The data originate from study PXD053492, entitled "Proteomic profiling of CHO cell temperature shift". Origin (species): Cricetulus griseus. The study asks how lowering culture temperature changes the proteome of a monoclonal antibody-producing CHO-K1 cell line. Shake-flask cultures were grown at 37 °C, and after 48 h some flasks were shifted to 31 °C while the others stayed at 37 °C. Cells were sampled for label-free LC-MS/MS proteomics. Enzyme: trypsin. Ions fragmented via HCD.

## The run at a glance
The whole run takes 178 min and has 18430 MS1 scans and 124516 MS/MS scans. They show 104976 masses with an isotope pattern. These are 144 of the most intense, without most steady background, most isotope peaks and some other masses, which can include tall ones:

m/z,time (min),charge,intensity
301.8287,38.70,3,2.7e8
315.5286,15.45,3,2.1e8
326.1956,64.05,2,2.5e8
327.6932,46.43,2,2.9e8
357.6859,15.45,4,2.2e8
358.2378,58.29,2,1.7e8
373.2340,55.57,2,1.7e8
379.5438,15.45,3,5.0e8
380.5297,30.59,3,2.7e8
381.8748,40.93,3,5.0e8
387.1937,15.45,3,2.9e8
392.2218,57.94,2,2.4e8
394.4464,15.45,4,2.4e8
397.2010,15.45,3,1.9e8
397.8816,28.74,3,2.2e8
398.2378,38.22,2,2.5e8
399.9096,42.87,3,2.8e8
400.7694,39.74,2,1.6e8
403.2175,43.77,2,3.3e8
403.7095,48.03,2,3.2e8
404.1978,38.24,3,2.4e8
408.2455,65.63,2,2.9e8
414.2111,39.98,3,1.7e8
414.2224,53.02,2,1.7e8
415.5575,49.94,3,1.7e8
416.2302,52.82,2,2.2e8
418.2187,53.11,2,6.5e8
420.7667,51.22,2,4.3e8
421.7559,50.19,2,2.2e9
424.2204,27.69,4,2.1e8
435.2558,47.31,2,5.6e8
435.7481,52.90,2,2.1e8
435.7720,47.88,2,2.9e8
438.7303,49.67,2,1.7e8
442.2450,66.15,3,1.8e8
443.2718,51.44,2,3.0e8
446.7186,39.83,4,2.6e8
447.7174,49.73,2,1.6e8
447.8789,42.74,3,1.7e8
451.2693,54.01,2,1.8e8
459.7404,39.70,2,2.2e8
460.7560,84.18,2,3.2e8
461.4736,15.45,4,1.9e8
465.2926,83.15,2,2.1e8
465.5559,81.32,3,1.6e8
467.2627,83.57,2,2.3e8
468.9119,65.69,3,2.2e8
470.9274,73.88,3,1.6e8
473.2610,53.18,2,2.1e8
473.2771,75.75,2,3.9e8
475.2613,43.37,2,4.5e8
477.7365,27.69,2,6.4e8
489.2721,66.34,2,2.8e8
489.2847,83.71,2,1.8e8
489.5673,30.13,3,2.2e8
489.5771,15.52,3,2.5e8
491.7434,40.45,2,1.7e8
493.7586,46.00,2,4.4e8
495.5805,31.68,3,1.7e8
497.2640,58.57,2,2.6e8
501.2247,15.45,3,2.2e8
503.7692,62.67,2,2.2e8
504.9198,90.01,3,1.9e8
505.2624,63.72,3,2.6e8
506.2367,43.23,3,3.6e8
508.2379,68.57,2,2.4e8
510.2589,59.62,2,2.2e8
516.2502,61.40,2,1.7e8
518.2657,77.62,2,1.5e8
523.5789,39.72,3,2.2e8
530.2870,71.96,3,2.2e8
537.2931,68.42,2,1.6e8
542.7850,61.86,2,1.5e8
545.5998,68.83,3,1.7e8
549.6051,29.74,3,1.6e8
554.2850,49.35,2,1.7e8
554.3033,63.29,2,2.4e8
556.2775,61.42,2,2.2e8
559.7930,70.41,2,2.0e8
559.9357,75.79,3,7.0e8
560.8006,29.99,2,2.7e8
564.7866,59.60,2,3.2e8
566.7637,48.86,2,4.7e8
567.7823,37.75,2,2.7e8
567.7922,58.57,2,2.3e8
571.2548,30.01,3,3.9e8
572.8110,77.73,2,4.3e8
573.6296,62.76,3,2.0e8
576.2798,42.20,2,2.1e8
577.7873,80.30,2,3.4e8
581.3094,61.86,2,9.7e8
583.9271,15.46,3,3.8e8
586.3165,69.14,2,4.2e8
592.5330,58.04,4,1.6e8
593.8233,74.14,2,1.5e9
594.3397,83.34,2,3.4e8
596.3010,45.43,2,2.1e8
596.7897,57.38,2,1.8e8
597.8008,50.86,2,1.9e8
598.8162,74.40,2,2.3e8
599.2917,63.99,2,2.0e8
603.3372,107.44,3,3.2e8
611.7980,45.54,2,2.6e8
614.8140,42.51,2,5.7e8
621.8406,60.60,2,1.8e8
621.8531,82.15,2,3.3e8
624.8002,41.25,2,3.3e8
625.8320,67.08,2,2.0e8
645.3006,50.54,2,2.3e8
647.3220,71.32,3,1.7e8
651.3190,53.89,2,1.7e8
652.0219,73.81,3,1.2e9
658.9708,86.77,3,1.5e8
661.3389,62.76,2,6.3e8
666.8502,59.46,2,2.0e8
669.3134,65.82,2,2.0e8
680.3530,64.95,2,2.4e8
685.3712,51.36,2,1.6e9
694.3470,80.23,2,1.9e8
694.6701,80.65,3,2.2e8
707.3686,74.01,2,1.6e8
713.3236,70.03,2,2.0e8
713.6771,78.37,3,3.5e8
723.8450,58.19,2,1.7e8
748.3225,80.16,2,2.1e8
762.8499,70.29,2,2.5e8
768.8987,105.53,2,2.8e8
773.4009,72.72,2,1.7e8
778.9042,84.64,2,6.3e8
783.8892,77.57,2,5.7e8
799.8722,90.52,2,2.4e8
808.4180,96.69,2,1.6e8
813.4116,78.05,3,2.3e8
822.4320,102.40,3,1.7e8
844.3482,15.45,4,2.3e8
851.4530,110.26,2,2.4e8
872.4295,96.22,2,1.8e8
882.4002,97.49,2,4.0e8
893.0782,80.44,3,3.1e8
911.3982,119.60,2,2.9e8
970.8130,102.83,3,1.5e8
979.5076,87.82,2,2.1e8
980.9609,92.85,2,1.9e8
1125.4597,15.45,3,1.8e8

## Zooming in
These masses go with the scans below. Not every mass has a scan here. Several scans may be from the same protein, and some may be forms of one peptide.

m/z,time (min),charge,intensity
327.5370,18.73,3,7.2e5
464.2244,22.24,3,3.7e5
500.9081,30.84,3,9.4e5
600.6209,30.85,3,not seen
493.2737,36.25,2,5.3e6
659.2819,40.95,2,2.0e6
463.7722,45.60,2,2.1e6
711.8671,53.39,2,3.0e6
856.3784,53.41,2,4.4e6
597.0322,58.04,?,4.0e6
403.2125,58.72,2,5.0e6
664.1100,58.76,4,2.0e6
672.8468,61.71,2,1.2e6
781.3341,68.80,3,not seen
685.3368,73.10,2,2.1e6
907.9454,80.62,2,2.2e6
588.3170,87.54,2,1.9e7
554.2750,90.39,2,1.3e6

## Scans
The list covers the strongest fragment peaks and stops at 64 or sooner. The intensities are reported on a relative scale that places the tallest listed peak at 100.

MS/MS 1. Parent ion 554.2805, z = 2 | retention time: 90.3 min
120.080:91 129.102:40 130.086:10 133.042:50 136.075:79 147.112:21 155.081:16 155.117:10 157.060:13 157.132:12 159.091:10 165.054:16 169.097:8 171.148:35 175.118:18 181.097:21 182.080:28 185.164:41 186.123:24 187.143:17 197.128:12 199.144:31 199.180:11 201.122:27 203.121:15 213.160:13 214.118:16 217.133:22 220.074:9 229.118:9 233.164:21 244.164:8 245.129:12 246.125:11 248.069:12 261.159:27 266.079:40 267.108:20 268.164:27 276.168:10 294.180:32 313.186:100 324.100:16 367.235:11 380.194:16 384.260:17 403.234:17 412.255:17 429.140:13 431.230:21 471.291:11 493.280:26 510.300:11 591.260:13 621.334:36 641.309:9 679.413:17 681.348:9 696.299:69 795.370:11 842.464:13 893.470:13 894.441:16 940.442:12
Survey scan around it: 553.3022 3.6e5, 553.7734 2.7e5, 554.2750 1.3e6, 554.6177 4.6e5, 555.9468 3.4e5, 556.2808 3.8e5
Peak identities: y2 +C[Carbamidomethyl]S (266.079) | y3 +Y (429.140) | y6 +PGL (696.299) | y7 +V (795.370) | b2 +VV (199.144) | b3 +N (313.186) | b4 +V (412.255) | b7 +PGL (679.413) | y2-H2O (248.069) | a2 (171.148) | a4 (384.260) | internal-PGL (268.164) | internal-VPGL (367.235) | internal-PGLY (431.230) | internal-PGLYC[Carbamidomethyl] (591.260) | imm C(cam) (133.042) | imm Y (136.075)
Possible sequences:
  VVNVPGLYC[Carbamidomethyl]S, 98%
Source protein: NADPH:adrenodoxin oxidoreductase, mitochondrial (Fdxr, A0A8C2LAK7)

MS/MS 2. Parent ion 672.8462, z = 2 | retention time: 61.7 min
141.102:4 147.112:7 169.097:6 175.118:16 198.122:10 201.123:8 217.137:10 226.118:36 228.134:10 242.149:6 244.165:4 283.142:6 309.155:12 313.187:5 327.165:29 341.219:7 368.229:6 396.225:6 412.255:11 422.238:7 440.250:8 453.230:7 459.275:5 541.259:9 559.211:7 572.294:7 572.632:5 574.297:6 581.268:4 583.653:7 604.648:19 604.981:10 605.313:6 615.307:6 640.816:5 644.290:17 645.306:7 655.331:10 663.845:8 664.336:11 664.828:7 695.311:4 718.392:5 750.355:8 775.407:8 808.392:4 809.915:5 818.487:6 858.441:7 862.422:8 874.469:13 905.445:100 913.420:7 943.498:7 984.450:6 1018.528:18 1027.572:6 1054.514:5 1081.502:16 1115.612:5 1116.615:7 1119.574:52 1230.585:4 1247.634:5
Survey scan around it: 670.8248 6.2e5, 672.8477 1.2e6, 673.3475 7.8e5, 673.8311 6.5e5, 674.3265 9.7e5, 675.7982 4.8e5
Peak identities: nothing assigned
Possible sequences: unknown

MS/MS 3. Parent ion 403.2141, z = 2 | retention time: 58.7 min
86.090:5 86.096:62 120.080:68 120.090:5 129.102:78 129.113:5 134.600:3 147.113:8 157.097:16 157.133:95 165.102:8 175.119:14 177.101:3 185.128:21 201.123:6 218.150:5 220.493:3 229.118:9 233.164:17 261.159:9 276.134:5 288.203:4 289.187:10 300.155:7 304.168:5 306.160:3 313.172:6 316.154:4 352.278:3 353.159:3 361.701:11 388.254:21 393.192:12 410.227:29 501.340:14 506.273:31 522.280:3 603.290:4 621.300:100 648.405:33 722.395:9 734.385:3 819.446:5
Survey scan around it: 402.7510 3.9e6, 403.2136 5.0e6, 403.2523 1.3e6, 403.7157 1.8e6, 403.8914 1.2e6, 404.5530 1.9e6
Peak identities: y1 +R (175.119) | y2 +M (306.160) | y3 +S (393.192) | y4 +L (506.273) | y5 +D (621.300) | y6 +L (734.385) | b2 +AL (185.128) | b3 +D (300.155) | y5-H2O (603.290) | a2 (157.133) | internal-LS (201.123) | internal-LD (229.118) | imm L/I (86.096) | imm R (129.113)
Possible sequences:
  ALDLSMR, 99%
Source protein: Cytochrome b-c1 complex subunit 7 (LOC100762374, A0A8C2MX17)

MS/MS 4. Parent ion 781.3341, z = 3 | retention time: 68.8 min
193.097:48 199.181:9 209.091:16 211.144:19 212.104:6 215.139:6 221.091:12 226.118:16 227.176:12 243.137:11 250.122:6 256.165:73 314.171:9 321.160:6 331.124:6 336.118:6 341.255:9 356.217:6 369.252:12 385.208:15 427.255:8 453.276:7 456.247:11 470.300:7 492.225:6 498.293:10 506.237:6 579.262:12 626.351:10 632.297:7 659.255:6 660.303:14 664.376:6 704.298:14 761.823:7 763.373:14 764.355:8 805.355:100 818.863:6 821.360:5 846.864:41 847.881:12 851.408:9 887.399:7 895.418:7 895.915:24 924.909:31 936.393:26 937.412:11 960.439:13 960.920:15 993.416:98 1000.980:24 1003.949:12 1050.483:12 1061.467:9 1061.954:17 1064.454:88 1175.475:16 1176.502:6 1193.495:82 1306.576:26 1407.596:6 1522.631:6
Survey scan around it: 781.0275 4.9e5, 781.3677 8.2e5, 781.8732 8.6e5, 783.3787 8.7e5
Peak identities: y2 +CK (250.122) | y3 +A (321.160) | y5 +AN (506.237) | y7 +WE (821.360) | y8 +D (936.393) | y13 (1407.596) | y13 2+ (704.298) | y14 +D (1522.631) | y14 2+ (761.823) | y16 2+ +GL (846.864) | y18 2+ +GV (924.909) | y19 2+ +A (960.439) | y20 2+ +S (1003.949) | y21 2+ +D (1061.467) | b2 +GY (221.091) | b3 +D (336.118) | y17-H2O 2+ (887.399) | a2 (193.097) | internal-DSAG (331.124) | internal-VGLD (385.208)
Possible sequences:
  GYDSAGVGLDGGNDKDWEANACK, 99%
Source protein: glutamine--fructose-6-phosphate transaminase (isomerizing) (LOC103159270, A0A9J7H752)

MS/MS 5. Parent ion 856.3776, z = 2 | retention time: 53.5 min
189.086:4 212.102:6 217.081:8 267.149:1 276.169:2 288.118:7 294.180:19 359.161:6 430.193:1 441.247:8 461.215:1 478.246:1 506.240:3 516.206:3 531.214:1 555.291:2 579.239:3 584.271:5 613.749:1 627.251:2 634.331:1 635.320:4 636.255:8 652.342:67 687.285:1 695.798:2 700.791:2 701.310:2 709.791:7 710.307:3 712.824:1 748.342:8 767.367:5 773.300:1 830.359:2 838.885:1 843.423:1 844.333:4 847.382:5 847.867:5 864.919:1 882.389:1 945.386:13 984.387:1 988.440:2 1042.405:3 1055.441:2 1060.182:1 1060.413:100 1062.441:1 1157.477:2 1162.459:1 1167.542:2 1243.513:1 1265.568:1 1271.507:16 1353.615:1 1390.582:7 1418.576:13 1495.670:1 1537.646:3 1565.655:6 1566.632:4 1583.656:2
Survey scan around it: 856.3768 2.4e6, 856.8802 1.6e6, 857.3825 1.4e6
Peak identities: nothing assigned
Possible sequences: unknown

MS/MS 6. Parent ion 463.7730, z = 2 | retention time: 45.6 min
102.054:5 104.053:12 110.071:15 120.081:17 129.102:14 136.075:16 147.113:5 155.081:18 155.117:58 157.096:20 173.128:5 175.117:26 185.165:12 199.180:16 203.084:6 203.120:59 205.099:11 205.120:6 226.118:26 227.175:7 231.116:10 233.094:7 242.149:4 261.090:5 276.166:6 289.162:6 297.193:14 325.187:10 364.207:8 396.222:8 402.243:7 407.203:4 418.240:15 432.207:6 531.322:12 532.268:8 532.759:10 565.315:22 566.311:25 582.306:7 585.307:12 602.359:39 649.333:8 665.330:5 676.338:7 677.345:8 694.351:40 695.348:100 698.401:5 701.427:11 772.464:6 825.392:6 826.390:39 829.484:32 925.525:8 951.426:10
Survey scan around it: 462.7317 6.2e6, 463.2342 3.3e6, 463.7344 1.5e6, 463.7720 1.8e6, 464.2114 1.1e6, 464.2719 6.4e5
Peak identities: y1 +R (175.117) | y4 +GSV (418.240) | y5 +I (531.322) | y6 +A (602.359) | y7 +V (701.427) | y8 +A (772.464) | y9 +G (829.484) | b2 +PG (155.081) | b3 +A (226.118) | b4 +V (325.187) | b5 +A (396.222) | a4 (297.193) | internal-AVA (242.149)
Possible sequences:
  PGAVAIGSVR, 99%
Source protein: Ataxin 2-like (A0A8C2MF05)

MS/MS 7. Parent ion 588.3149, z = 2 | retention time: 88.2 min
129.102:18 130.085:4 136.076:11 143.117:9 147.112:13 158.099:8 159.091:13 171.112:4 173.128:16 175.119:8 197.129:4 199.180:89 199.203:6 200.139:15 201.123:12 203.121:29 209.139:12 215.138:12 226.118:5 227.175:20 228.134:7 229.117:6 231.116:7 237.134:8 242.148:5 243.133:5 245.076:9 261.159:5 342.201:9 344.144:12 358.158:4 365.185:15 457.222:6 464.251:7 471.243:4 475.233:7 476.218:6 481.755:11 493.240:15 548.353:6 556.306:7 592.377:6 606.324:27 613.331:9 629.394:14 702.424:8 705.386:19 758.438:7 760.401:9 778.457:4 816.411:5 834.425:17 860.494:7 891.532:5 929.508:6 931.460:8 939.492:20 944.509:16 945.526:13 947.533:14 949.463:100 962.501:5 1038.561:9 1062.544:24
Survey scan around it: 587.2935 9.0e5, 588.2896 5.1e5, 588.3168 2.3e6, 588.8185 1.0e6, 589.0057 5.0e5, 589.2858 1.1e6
Peak identities: y1 +K (147.112) | y3 +SM (365.185) | y4 +Q (493.240) | y5 +I (606.324) | y6 +V (705.386) | y7 +E (834.425) | y8 +D (949.463) | y8 2+ (475.233) | y9 +L (1062.544) | b2 +LL (227.175) | b3 +D (342.201) | b4 +E (471.243) | y1-H2O (129.102) | y1-NH3 (130.085) | y4-NH3 (476.218) | y8-H2O (931.460) | a2 (199.180) | internal-LD-CO (201.123) | internal-LD (229.117) | internal-IQ (242.148) | internal-DE (245.076) | internal-DEV (344.144) | internal-LDE (358.158)
Possible sequences:
  LLDEVIQSMK, 99%
Source protein: Exosome complex component RRP43 (Exosc8, A0A061IL24)

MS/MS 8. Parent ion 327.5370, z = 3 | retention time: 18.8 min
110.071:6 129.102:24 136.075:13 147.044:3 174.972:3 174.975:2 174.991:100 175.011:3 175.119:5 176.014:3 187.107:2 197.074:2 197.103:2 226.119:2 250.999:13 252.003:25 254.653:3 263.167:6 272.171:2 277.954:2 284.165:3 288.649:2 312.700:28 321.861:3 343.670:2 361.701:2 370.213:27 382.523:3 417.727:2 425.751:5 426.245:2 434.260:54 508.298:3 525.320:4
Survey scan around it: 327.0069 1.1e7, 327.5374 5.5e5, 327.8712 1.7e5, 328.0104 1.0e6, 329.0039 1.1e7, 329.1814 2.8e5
Peak identities: y1 +R (175.119) | y2 +P (272.171) | y4 +PR (525.320) | y4 2+ (263.167) | y5 2+ +V (312.700) | y6 2+ +D (370.213) | y7 2+ +K (434.260) | y4-NH3 (508.298) | y4-NH3 2+ (254.653) | y6-NH3 2+ (361.701) | y7-NH3 2+ (425.751) | precursor-NH3 3+ (321.861)
Possible sequences:
  IKDVPRPR, 99%
Source protein: NADPH:adrenodoxin oxidoreductase, mitochondrial (Fdxr, A0A8C2LAK7)

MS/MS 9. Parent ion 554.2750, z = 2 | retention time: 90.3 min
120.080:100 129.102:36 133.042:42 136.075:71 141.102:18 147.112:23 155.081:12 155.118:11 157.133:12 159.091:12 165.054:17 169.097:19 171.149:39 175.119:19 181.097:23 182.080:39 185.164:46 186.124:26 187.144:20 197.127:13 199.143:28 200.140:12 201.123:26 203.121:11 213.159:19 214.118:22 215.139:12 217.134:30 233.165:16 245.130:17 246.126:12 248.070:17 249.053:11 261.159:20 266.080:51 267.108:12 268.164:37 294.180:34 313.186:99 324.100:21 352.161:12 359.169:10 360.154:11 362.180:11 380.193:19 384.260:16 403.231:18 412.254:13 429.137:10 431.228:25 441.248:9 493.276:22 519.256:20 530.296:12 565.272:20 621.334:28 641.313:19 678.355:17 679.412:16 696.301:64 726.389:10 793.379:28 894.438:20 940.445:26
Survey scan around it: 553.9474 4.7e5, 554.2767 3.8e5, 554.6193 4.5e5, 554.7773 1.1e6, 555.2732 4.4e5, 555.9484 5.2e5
The same precursor as scan 1 and at about the same time. Shared peaks include scan 1's b2, b3, b4, b7, y2 and y6.
Peak identities: y2 +C[Carbamidomethyl]S (266.080) | y6 (696.301) | b2 +VV (199.143) | b3 +N (313.186) | b4 +V (412.254) | b7 +PGL (679.412) | y2-H2O (248.070) | a2 (171.149) | a4 (384.260) | internal-PGL (268.164) | internal-PGLY (431.228) | imm C(cam) (133.042) | imm Y (136.075)
Possible sequences:
  VVNVPGLYC[Carbamidomethyl]S, 99%
Source protein: NADPH:adrenodoxin oxidoreductase, mitochondrial (Fdxr, A0A8C2LAK7)

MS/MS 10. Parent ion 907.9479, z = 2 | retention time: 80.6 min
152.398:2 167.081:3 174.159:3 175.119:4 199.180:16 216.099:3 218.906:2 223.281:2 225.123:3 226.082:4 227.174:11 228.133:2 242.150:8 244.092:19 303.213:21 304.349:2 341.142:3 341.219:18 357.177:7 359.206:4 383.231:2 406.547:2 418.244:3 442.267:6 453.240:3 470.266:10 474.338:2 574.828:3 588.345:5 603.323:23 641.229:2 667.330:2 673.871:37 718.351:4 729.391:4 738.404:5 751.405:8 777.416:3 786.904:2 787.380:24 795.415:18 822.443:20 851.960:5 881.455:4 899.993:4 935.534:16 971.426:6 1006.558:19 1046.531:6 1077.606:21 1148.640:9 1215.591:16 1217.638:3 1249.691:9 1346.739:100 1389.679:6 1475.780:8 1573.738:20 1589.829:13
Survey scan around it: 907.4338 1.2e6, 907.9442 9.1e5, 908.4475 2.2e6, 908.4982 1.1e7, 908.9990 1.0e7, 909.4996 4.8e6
Peak identities: y1 +R (175.119) | y3 +PS (359.206) | y5 +PF (603.323) | y6 +D (718.351) | y11 (1215.591) | y13 +SS (1389.679) | y15 +PS (1573.738) | y15 2+ (787.380) | b2 +LQ (242.150) | b2-NH3 (225.123)
Possible sequences:
  LQPSSSPETGLDPFPSR, 90%
Source protein: Ataxin 2-like (A0A8C2MF05)

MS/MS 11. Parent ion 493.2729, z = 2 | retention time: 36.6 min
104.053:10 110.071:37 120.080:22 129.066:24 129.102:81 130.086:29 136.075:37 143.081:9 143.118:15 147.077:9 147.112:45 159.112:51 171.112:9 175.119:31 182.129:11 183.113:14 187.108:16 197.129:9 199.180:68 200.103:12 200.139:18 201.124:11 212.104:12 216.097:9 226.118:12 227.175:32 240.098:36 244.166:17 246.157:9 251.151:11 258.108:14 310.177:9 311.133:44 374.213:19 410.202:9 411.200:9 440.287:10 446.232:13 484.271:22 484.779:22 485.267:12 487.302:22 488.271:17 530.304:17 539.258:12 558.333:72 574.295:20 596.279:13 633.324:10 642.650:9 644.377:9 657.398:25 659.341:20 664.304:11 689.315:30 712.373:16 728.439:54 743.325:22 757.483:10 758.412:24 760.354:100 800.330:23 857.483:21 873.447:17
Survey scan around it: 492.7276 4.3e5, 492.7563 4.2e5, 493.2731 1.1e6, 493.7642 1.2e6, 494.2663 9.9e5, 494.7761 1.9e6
Peak identities: nothing assigned
Possible sequences: unknown

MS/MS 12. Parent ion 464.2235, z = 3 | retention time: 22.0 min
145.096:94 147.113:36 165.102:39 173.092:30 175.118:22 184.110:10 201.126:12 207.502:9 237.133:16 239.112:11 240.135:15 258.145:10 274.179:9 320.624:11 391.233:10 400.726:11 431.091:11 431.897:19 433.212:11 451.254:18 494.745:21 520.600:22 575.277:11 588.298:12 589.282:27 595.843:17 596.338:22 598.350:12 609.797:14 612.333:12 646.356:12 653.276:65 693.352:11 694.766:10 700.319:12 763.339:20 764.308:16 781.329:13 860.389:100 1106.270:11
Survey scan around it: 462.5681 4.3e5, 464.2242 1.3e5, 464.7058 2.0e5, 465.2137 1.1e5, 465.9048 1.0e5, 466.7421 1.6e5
Peak identities: y1 +R (175.118) | y5 (575.277) | y7 +GM (763.339) | y8 +P (860.389) | y9 2+ +K (494.745) | y11 2+ +TE (609.797) | b2 +TA (173.092) | a2 (145.096)
Possible sequences:
  TATEKPGMEEAAR, 99%
Source protein: NADPH:adrenodoxin oxidoreductase, mitochondrial (Fdxr, A0A8C2LAK7)

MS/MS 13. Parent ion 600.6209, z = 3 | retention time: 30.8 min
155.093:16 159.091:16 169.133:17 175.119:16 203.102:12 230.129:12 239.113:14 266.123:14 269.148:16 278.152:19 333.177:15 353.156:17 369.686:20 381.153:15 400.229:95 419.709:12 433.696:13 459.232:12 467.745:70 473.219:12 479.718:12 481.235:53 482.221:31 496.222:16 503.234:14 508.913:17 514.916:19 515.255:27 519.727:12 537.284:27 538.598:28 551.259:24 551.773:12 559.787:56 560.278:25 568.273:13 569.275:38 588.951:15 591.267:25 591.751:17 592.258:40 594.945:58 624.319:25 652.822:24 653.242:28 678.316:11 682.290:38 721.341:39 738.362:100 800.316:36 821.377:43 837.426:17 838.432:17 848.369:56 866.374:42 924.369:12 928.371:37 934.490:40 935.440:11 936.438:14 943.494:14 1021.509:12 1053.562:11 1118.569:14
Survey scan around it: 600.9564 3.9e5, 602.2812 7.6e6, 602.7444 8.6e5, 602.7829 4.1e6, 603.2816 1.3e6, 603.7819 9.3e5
Peak identities: y1 +R (175.119) | y3 +PQ (400.229) | y4 +H (537.284) | y4 2+ (269.148) | y5 +S (624.319) | y6 +N (738.362) | y6 2+ (369.686) | y7 +V (837.426) | y8 +P (934.490) | y8 2+ (467.745) | y9 +S (1021.509) | y10 +P (1118.569) | y10 2+ (559.787) | y12 2+ +GE (652.822) | y13 2+ +H (721.341) | y13 3+ (481.235) | y14 3+ +T (514.916) | y15 3+ +A (538.598) | b4 (496.222) | b6 +GE (682.290) | b8 +PS (866.374) | b8 2+ (433.696) | b9 2+ +P (482.221) | y8-NH3 2+ (459.232) | b8-H2O (848.369) | b9-H2O 2+ (473.219) | a2 (230.129) | precursor-NH3 3+ (594.945) | internal-TH (239.113) | imm W (159.091) | y14 3+ isotope (515.255) | y7 isotope (838.432)
Possible sequences:
  WATHGEPSPVNSHPQR, 99%
Source protein: glutamine--fructose-6-phosphate transaminase (isomerizing) (LOC103159270, A0A9J7H752)

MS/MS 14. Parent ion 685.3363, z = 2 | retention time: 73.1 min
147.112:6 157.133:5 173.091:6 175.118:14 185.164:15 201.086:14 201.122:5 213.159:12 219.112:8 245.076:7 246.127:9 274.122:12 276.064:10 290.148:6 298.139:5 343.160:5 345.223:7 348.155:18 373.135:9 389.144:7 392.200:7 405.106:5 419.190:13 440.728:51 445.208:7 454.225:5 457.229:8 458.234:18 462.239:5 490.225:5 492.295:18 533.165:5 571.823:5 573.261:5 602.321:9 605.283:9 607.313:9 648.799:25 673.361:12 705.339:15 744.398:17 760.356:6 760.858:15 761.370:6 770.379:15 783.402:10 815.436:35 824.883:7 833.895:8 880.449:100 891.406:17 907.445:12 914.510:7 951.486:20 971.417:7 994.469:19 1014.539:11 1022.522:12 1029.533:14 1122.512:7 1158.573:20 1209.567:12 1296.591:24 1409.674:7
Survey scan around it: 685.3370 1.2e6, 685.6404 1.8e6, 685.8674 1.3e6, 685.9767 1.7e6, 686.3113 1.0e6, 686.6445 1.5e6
Peak identities: y1 +R (175.118) | y2 +D (290.148) | y4 +AP (458.234) | y5 +D (573.261) | y7 +PL (783.402) | y7 2+ (392.200) | y8 +P (880.449) | y8 2+ (440.728) | y9 +A (951.486) | y10 +A (1022.522) | b2 +AE (201.086) | b3 +F (348.155) | b4 +A (419.190) | b5 +A (490.225) | a2 (173.091)
Possible sequences:
  AEFAAPPLDAPDR, 99%
Source protein: Exosome complex component RRP43 (Exosc8, A0A061IL24)
Further peaks fit a co-eluting peptide: LC[Carbamidomethyl]DEQLSSQSHYDFGLR/3 at m/z 685.64, with b2 (274.122) | y3 (345.223) | y4 (492.295) | y6 (770.379) | y7 (907.445) | y8 (994.469) | y10 (1209.567) | y11 (1296.591) | y12 (1409.674)

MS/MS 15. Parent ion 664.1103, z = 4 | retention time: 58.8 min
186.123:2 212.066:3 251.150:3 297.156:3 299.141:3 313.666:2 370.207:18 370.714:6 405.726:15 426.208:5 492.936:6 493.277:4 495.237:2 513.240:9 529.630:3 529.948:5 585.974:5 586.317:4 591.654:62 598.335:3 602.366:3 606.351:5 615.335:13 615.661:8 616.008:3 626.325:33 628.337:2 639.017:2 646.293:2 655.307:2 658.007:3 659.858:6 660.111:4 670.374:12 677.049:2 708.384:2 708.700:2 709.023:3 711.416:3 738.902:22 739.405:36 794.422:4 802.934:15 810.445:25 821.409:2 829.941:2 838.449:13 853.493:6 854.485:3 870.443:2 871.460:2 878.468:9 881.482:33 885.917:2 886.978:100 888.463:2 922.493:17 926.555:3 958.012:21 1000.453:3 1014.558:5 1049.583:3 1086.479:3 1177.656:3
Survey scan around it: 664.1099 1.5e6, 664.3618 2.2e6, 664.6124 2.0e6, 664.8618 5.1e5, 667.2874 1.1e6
Peak identities: y6 (602.366) | y10 (926.555) | y12 2+ +ER (606.351) | y13 2+ +Q (670.374) | y14 2+ +H (738.902) | y14 3+ (492.936) | y15 2+ +Q (802.934) | y16 2+ +A (838.449) | y17 2+ +P (886.978) | y17 3+ (591.654) | y18 2+ +A (922.493) | y18 3+ (615.335) | y19 2+ +A (958.012) | y19 3+ (639.017) | y20 2+ +L (1014.558) | b4 (426.208) | b5 +S (513.240) | b6 +I (626.325) | b6 2+ (313.666) | b7 +L (739.405) | b7 2+ (370.207) | b8 +A (810.445) | b8 2+ (405.726) | b9 +A (881.482) | b11 +PA (1049.583) | b21 3+ (708.384) | y15-NH3 2+ (794.422) | y16-NH3 2+ (829.941) | y17-NH3 2+ (878.468) | b5-H2O (495.237) | a7 (711.416) | a9 (853.493) | precursor-NH3 4+ (659.858) | internal-PAQ (297.156) | precursor-NH3 4+ isotope (660.111)
Possible sequences:
  RGPDSILAAPAQHQERPGAVAIGSVR, 99%
Source protein: Ataxin 2-like (A0A8C2MF05)

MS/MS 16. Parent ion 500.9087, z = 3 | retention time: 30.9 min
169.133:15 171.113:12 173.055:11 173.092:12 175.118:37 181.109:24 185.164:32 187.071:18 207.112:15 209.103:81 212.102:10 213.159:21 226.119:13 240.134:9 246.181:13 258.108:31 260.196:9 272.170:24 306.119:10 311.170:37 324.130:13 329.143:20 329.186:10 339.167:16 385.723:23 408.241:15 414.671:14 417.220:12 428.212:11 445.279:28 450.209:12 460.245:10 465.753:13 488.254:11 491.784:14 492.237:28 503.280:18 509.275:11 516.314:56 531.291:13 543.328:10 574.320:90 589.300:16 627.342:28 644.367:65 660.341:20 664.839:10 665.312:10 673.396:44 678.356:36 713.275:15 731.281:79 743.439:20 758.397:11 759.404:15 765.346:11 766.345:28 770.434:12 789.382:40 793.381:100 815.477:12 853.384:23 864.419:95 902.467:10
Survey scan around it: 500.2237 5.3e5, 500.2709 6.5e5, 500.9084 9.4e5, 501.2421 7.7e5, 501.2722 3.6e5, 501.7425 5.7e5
Peak identities: y2 +VK (246.181) | y4 +EQ (503.280) | y5 +A (574.320) | y6 +V (673.396) | y7 +P (770.434) | y7 2+ (385.723) | y12 2+ (664.839) | b2 +GD (173.055) | b7 (731.281) | b8 2+ +P (414.671) | b7-H2O (713.275) | internal-AEQ (329.143) | internal-VAEQ (428.212)
Possible sequences:
  GDDKEEGPVAEQVK, 90%
Source protein: Ataxin 2-like (A0A8C2MF05)
Further peaks fit a co-eluting peptide: VLEATAGAGGR/2 at m/z 501.27, with y1 (175.118) | b2 (213.159) | y5 (417.220) | y6 (488.254) | y7 (589.300) | y8 (660.341) | y9 (789.382) | y10 (902.467)

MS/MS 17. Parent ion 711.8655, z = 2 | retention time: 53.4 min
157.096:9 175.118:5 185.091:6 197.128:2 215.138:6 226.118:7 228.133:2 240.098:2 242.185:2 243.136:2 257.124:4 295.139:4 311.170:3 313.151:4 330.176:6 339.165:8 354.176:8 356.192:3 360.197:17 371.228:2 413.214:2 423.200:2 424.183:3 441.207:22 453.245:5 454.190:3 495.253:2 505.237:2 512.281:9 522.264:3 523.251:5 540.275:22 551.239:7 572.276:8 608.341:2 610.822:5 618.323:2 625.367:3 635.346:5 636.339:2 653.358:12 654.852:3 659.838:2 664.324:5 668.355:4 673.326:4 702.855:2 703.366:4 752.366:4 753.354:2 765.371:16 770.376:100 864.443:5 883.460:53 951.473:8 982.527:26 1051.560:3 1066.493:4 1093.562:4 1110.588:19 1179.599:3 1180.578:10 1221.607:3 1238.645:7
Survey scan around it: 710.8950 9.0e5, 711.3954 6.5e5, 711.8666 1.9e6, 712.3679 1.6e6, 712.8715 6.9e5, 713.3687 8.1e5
Peak identities: y1 +R (175.118) | y3 +GQ (360.197) | y5 +PD (572.276) | y6 +T (673.326) | y7 +P (770.376) | y8 +L (883.460) | y9 +V (982.527) | y10 +Q (1110.588) | y11 +Q (1238.645) | y12 2+ +P (668.355) | b2 +SP (185.091) | b3 +Q (313.151) | b4 +Q (441.207) | b5 +V (540.275) | b6 +L (653.358) | y7-H2O (752.366) | y7-NH3 (753.354) | y10-NH3 (1093.562) | y11-NH3 (1221.607) | y11-H2O 2+ (610.822) | y12-NH3 2+ (659.838) | b3-H2O (295.139) | b4-H2O (423.200) | b4-NH3 (424.183) | b5-H2O (522.264) | b5-NH3 (523.251) | b6-H2O (635.346) | b6-NH3 (636.339) | a2 (157.096) | a4 (413.214) | a5 (512.281) | a6 (625.367) | internal-PQ (226.118) | internal-QV (228.133) | internal-QQ (257.124) | internal-PQQ (354.176) | internal-QQV (356.192) | internal-PQQV (453.245)
Possible sequences:
  SPQQVLPTPDGQR, 99%
Source protein: NADPH:adrenodoxin oxidoreductase, mitochondrial (Fdxr, A0A8C2LAK7)

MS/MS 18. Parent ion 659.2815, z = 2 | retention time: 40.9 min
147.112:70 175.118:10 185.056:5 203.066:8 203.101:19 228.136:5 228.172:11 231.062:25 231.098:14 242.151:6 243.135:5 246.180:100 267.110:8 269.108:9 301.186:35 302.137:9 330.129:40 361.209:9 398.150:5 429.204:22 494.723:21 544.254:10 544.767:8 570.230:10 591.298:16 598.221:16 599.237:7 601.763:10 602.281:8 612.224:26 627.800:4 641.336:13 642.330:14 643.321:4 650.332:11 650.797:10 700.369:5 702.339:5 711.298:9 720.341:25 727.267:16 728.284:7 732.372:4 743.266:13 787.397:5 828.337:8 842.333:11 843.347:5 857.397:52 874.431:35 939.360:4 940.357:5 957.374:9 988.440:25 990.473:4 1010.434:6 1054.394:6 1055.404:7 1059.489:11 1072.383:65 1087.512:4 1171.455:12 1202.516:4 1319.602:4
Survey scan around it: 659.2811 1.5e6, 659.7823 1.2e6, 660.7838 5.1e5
Peak identities: y1 +K (147.112) | y2 +V (246.180) | y3 +D (361.209) | y5 +TE (591.298) | y6 +E (720.341) | y7 +H (857.397) | y7 2+ (429.204) | y8 +M (988.440) | y8 2+ (494.723) | y9 +V (1087.512) | y9 2+ (544.254) | y10 +D (1202.516) | y10 2+ (601.763) | b2 +DD (231.062) | b3 +V (330.129) | b5 +MH (598.221) | b6 +E (727.267) | b8 +TE (957.374) | b9 +D (1072.383) | b10 +V (1171.455) | y2-H2O (228.172) | y6-H2O (702.339) | b8-H2O (939.360) | b9-H2O (1054.394) | a2 (203.066) | a3 (302.137) | a5 (570.230) | internal-ET-CO (203.101) | internal-ET (231.098) | internal-HE (267.110) | internal-MH (269.108) | internal-MHE (398.150) | b8-H2O isotope (940.357) | b9-H2O isotope (1055.404)
Possible sequences:
  DDVMHETEDVK, 99%
Source protein: Cytochrome b-c1 complex subunit 7 (LOC100762374, A0A8C2MX17)

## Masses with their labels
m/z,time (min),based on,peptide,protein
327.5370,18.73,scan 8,IKDVPRPR,Fdxr
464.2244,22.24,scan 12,TATEKPGMEEAAR,Fdxr
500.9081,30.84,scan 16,GDDKEEGPVAEQVK,Ataxin 2-like (A0A8C2MF05)
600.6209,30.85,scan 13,WATHGEPSPVNSHPQR,glutamine--fructose-6-phosphate transaminase (isomerizing) (A0A9J7H752)
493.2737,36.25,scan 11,not assigned,-
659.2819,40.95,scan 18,DDVMHETEDVK,Cytochrome b-c1 complex subunit 7 (A0A8C2MX17)
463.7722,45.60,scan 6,PGAVAIGSVR,Ataxin 2-like (A0A8C2MF05)
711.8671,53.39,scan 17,SPQQVLPTPDGQR,Fdxr
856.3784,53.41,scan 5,not assigned,-
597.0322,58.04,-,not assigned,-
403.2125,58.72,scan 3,ALDLSMR,Cytochrome b-c1 complex subunit 7 (A0A8C2MX17)
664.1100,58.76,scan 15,RGPDSILAAPAQHQERPGAVAIGSVR,Ataxin 2-like (A0A8C2MF05)
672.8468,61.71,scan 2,not assigned,-
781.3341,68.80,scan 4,GYDSAGVGLDGGNDKDWEANACK,glutamine--fructose-6-phosphate transaminase (isomerizing) (A0A9J7H752)
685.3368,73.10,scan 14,AEFAAPPLDAPDR,Exosc8
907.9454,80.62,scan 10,LQPSSSPETGLDPFPSR,Ataxin 2-like (A0A8C2MF05)
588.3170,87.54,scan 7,LLDEVIQSMK,Exosc8
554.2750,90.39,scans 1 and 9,VVNVPGLYC[Carbamidomethyl]S,Fdxr

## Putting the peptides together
- Scans 1, 8, 9, 12 and 17: 4 peptides of NADPH:adrenodoxin oxidoreductase, mitochondrial (Fdxr, A0A8C2LAK7). These scans cover residues 268-275, 285-297, 312-324 and 389-398 of its 493 residues.
- Scans 3 and 18: 2 peptides of Cytochrome b-c1 complex subunit 7 (LOC100762374, A0A8C2MX17). These scans cover residues 35-45 and 66-72 of its 111 residues.
- Scans 4 and 13: 2 peptides of glutamine--fructose-6-phosphate transaminase (isomerizing) (LOC103159270, A0A9J7H752). These scans cover residues 34-56 and 96-111 of its 608 residues.
- Scans 6, 10, 15 and 16: 4 peptides of Ataxin 2-like (A0A8C2MF05). These scans cover residues 73-98, 551-567 and 639-652 of its 1078 residues.
- Scans 7 and 14: 2 peptides of Exosome complex component RRP43 (Exosc8, A0A061IL24). These scans cover residues 64-76 and 265-274 of its 276 residues.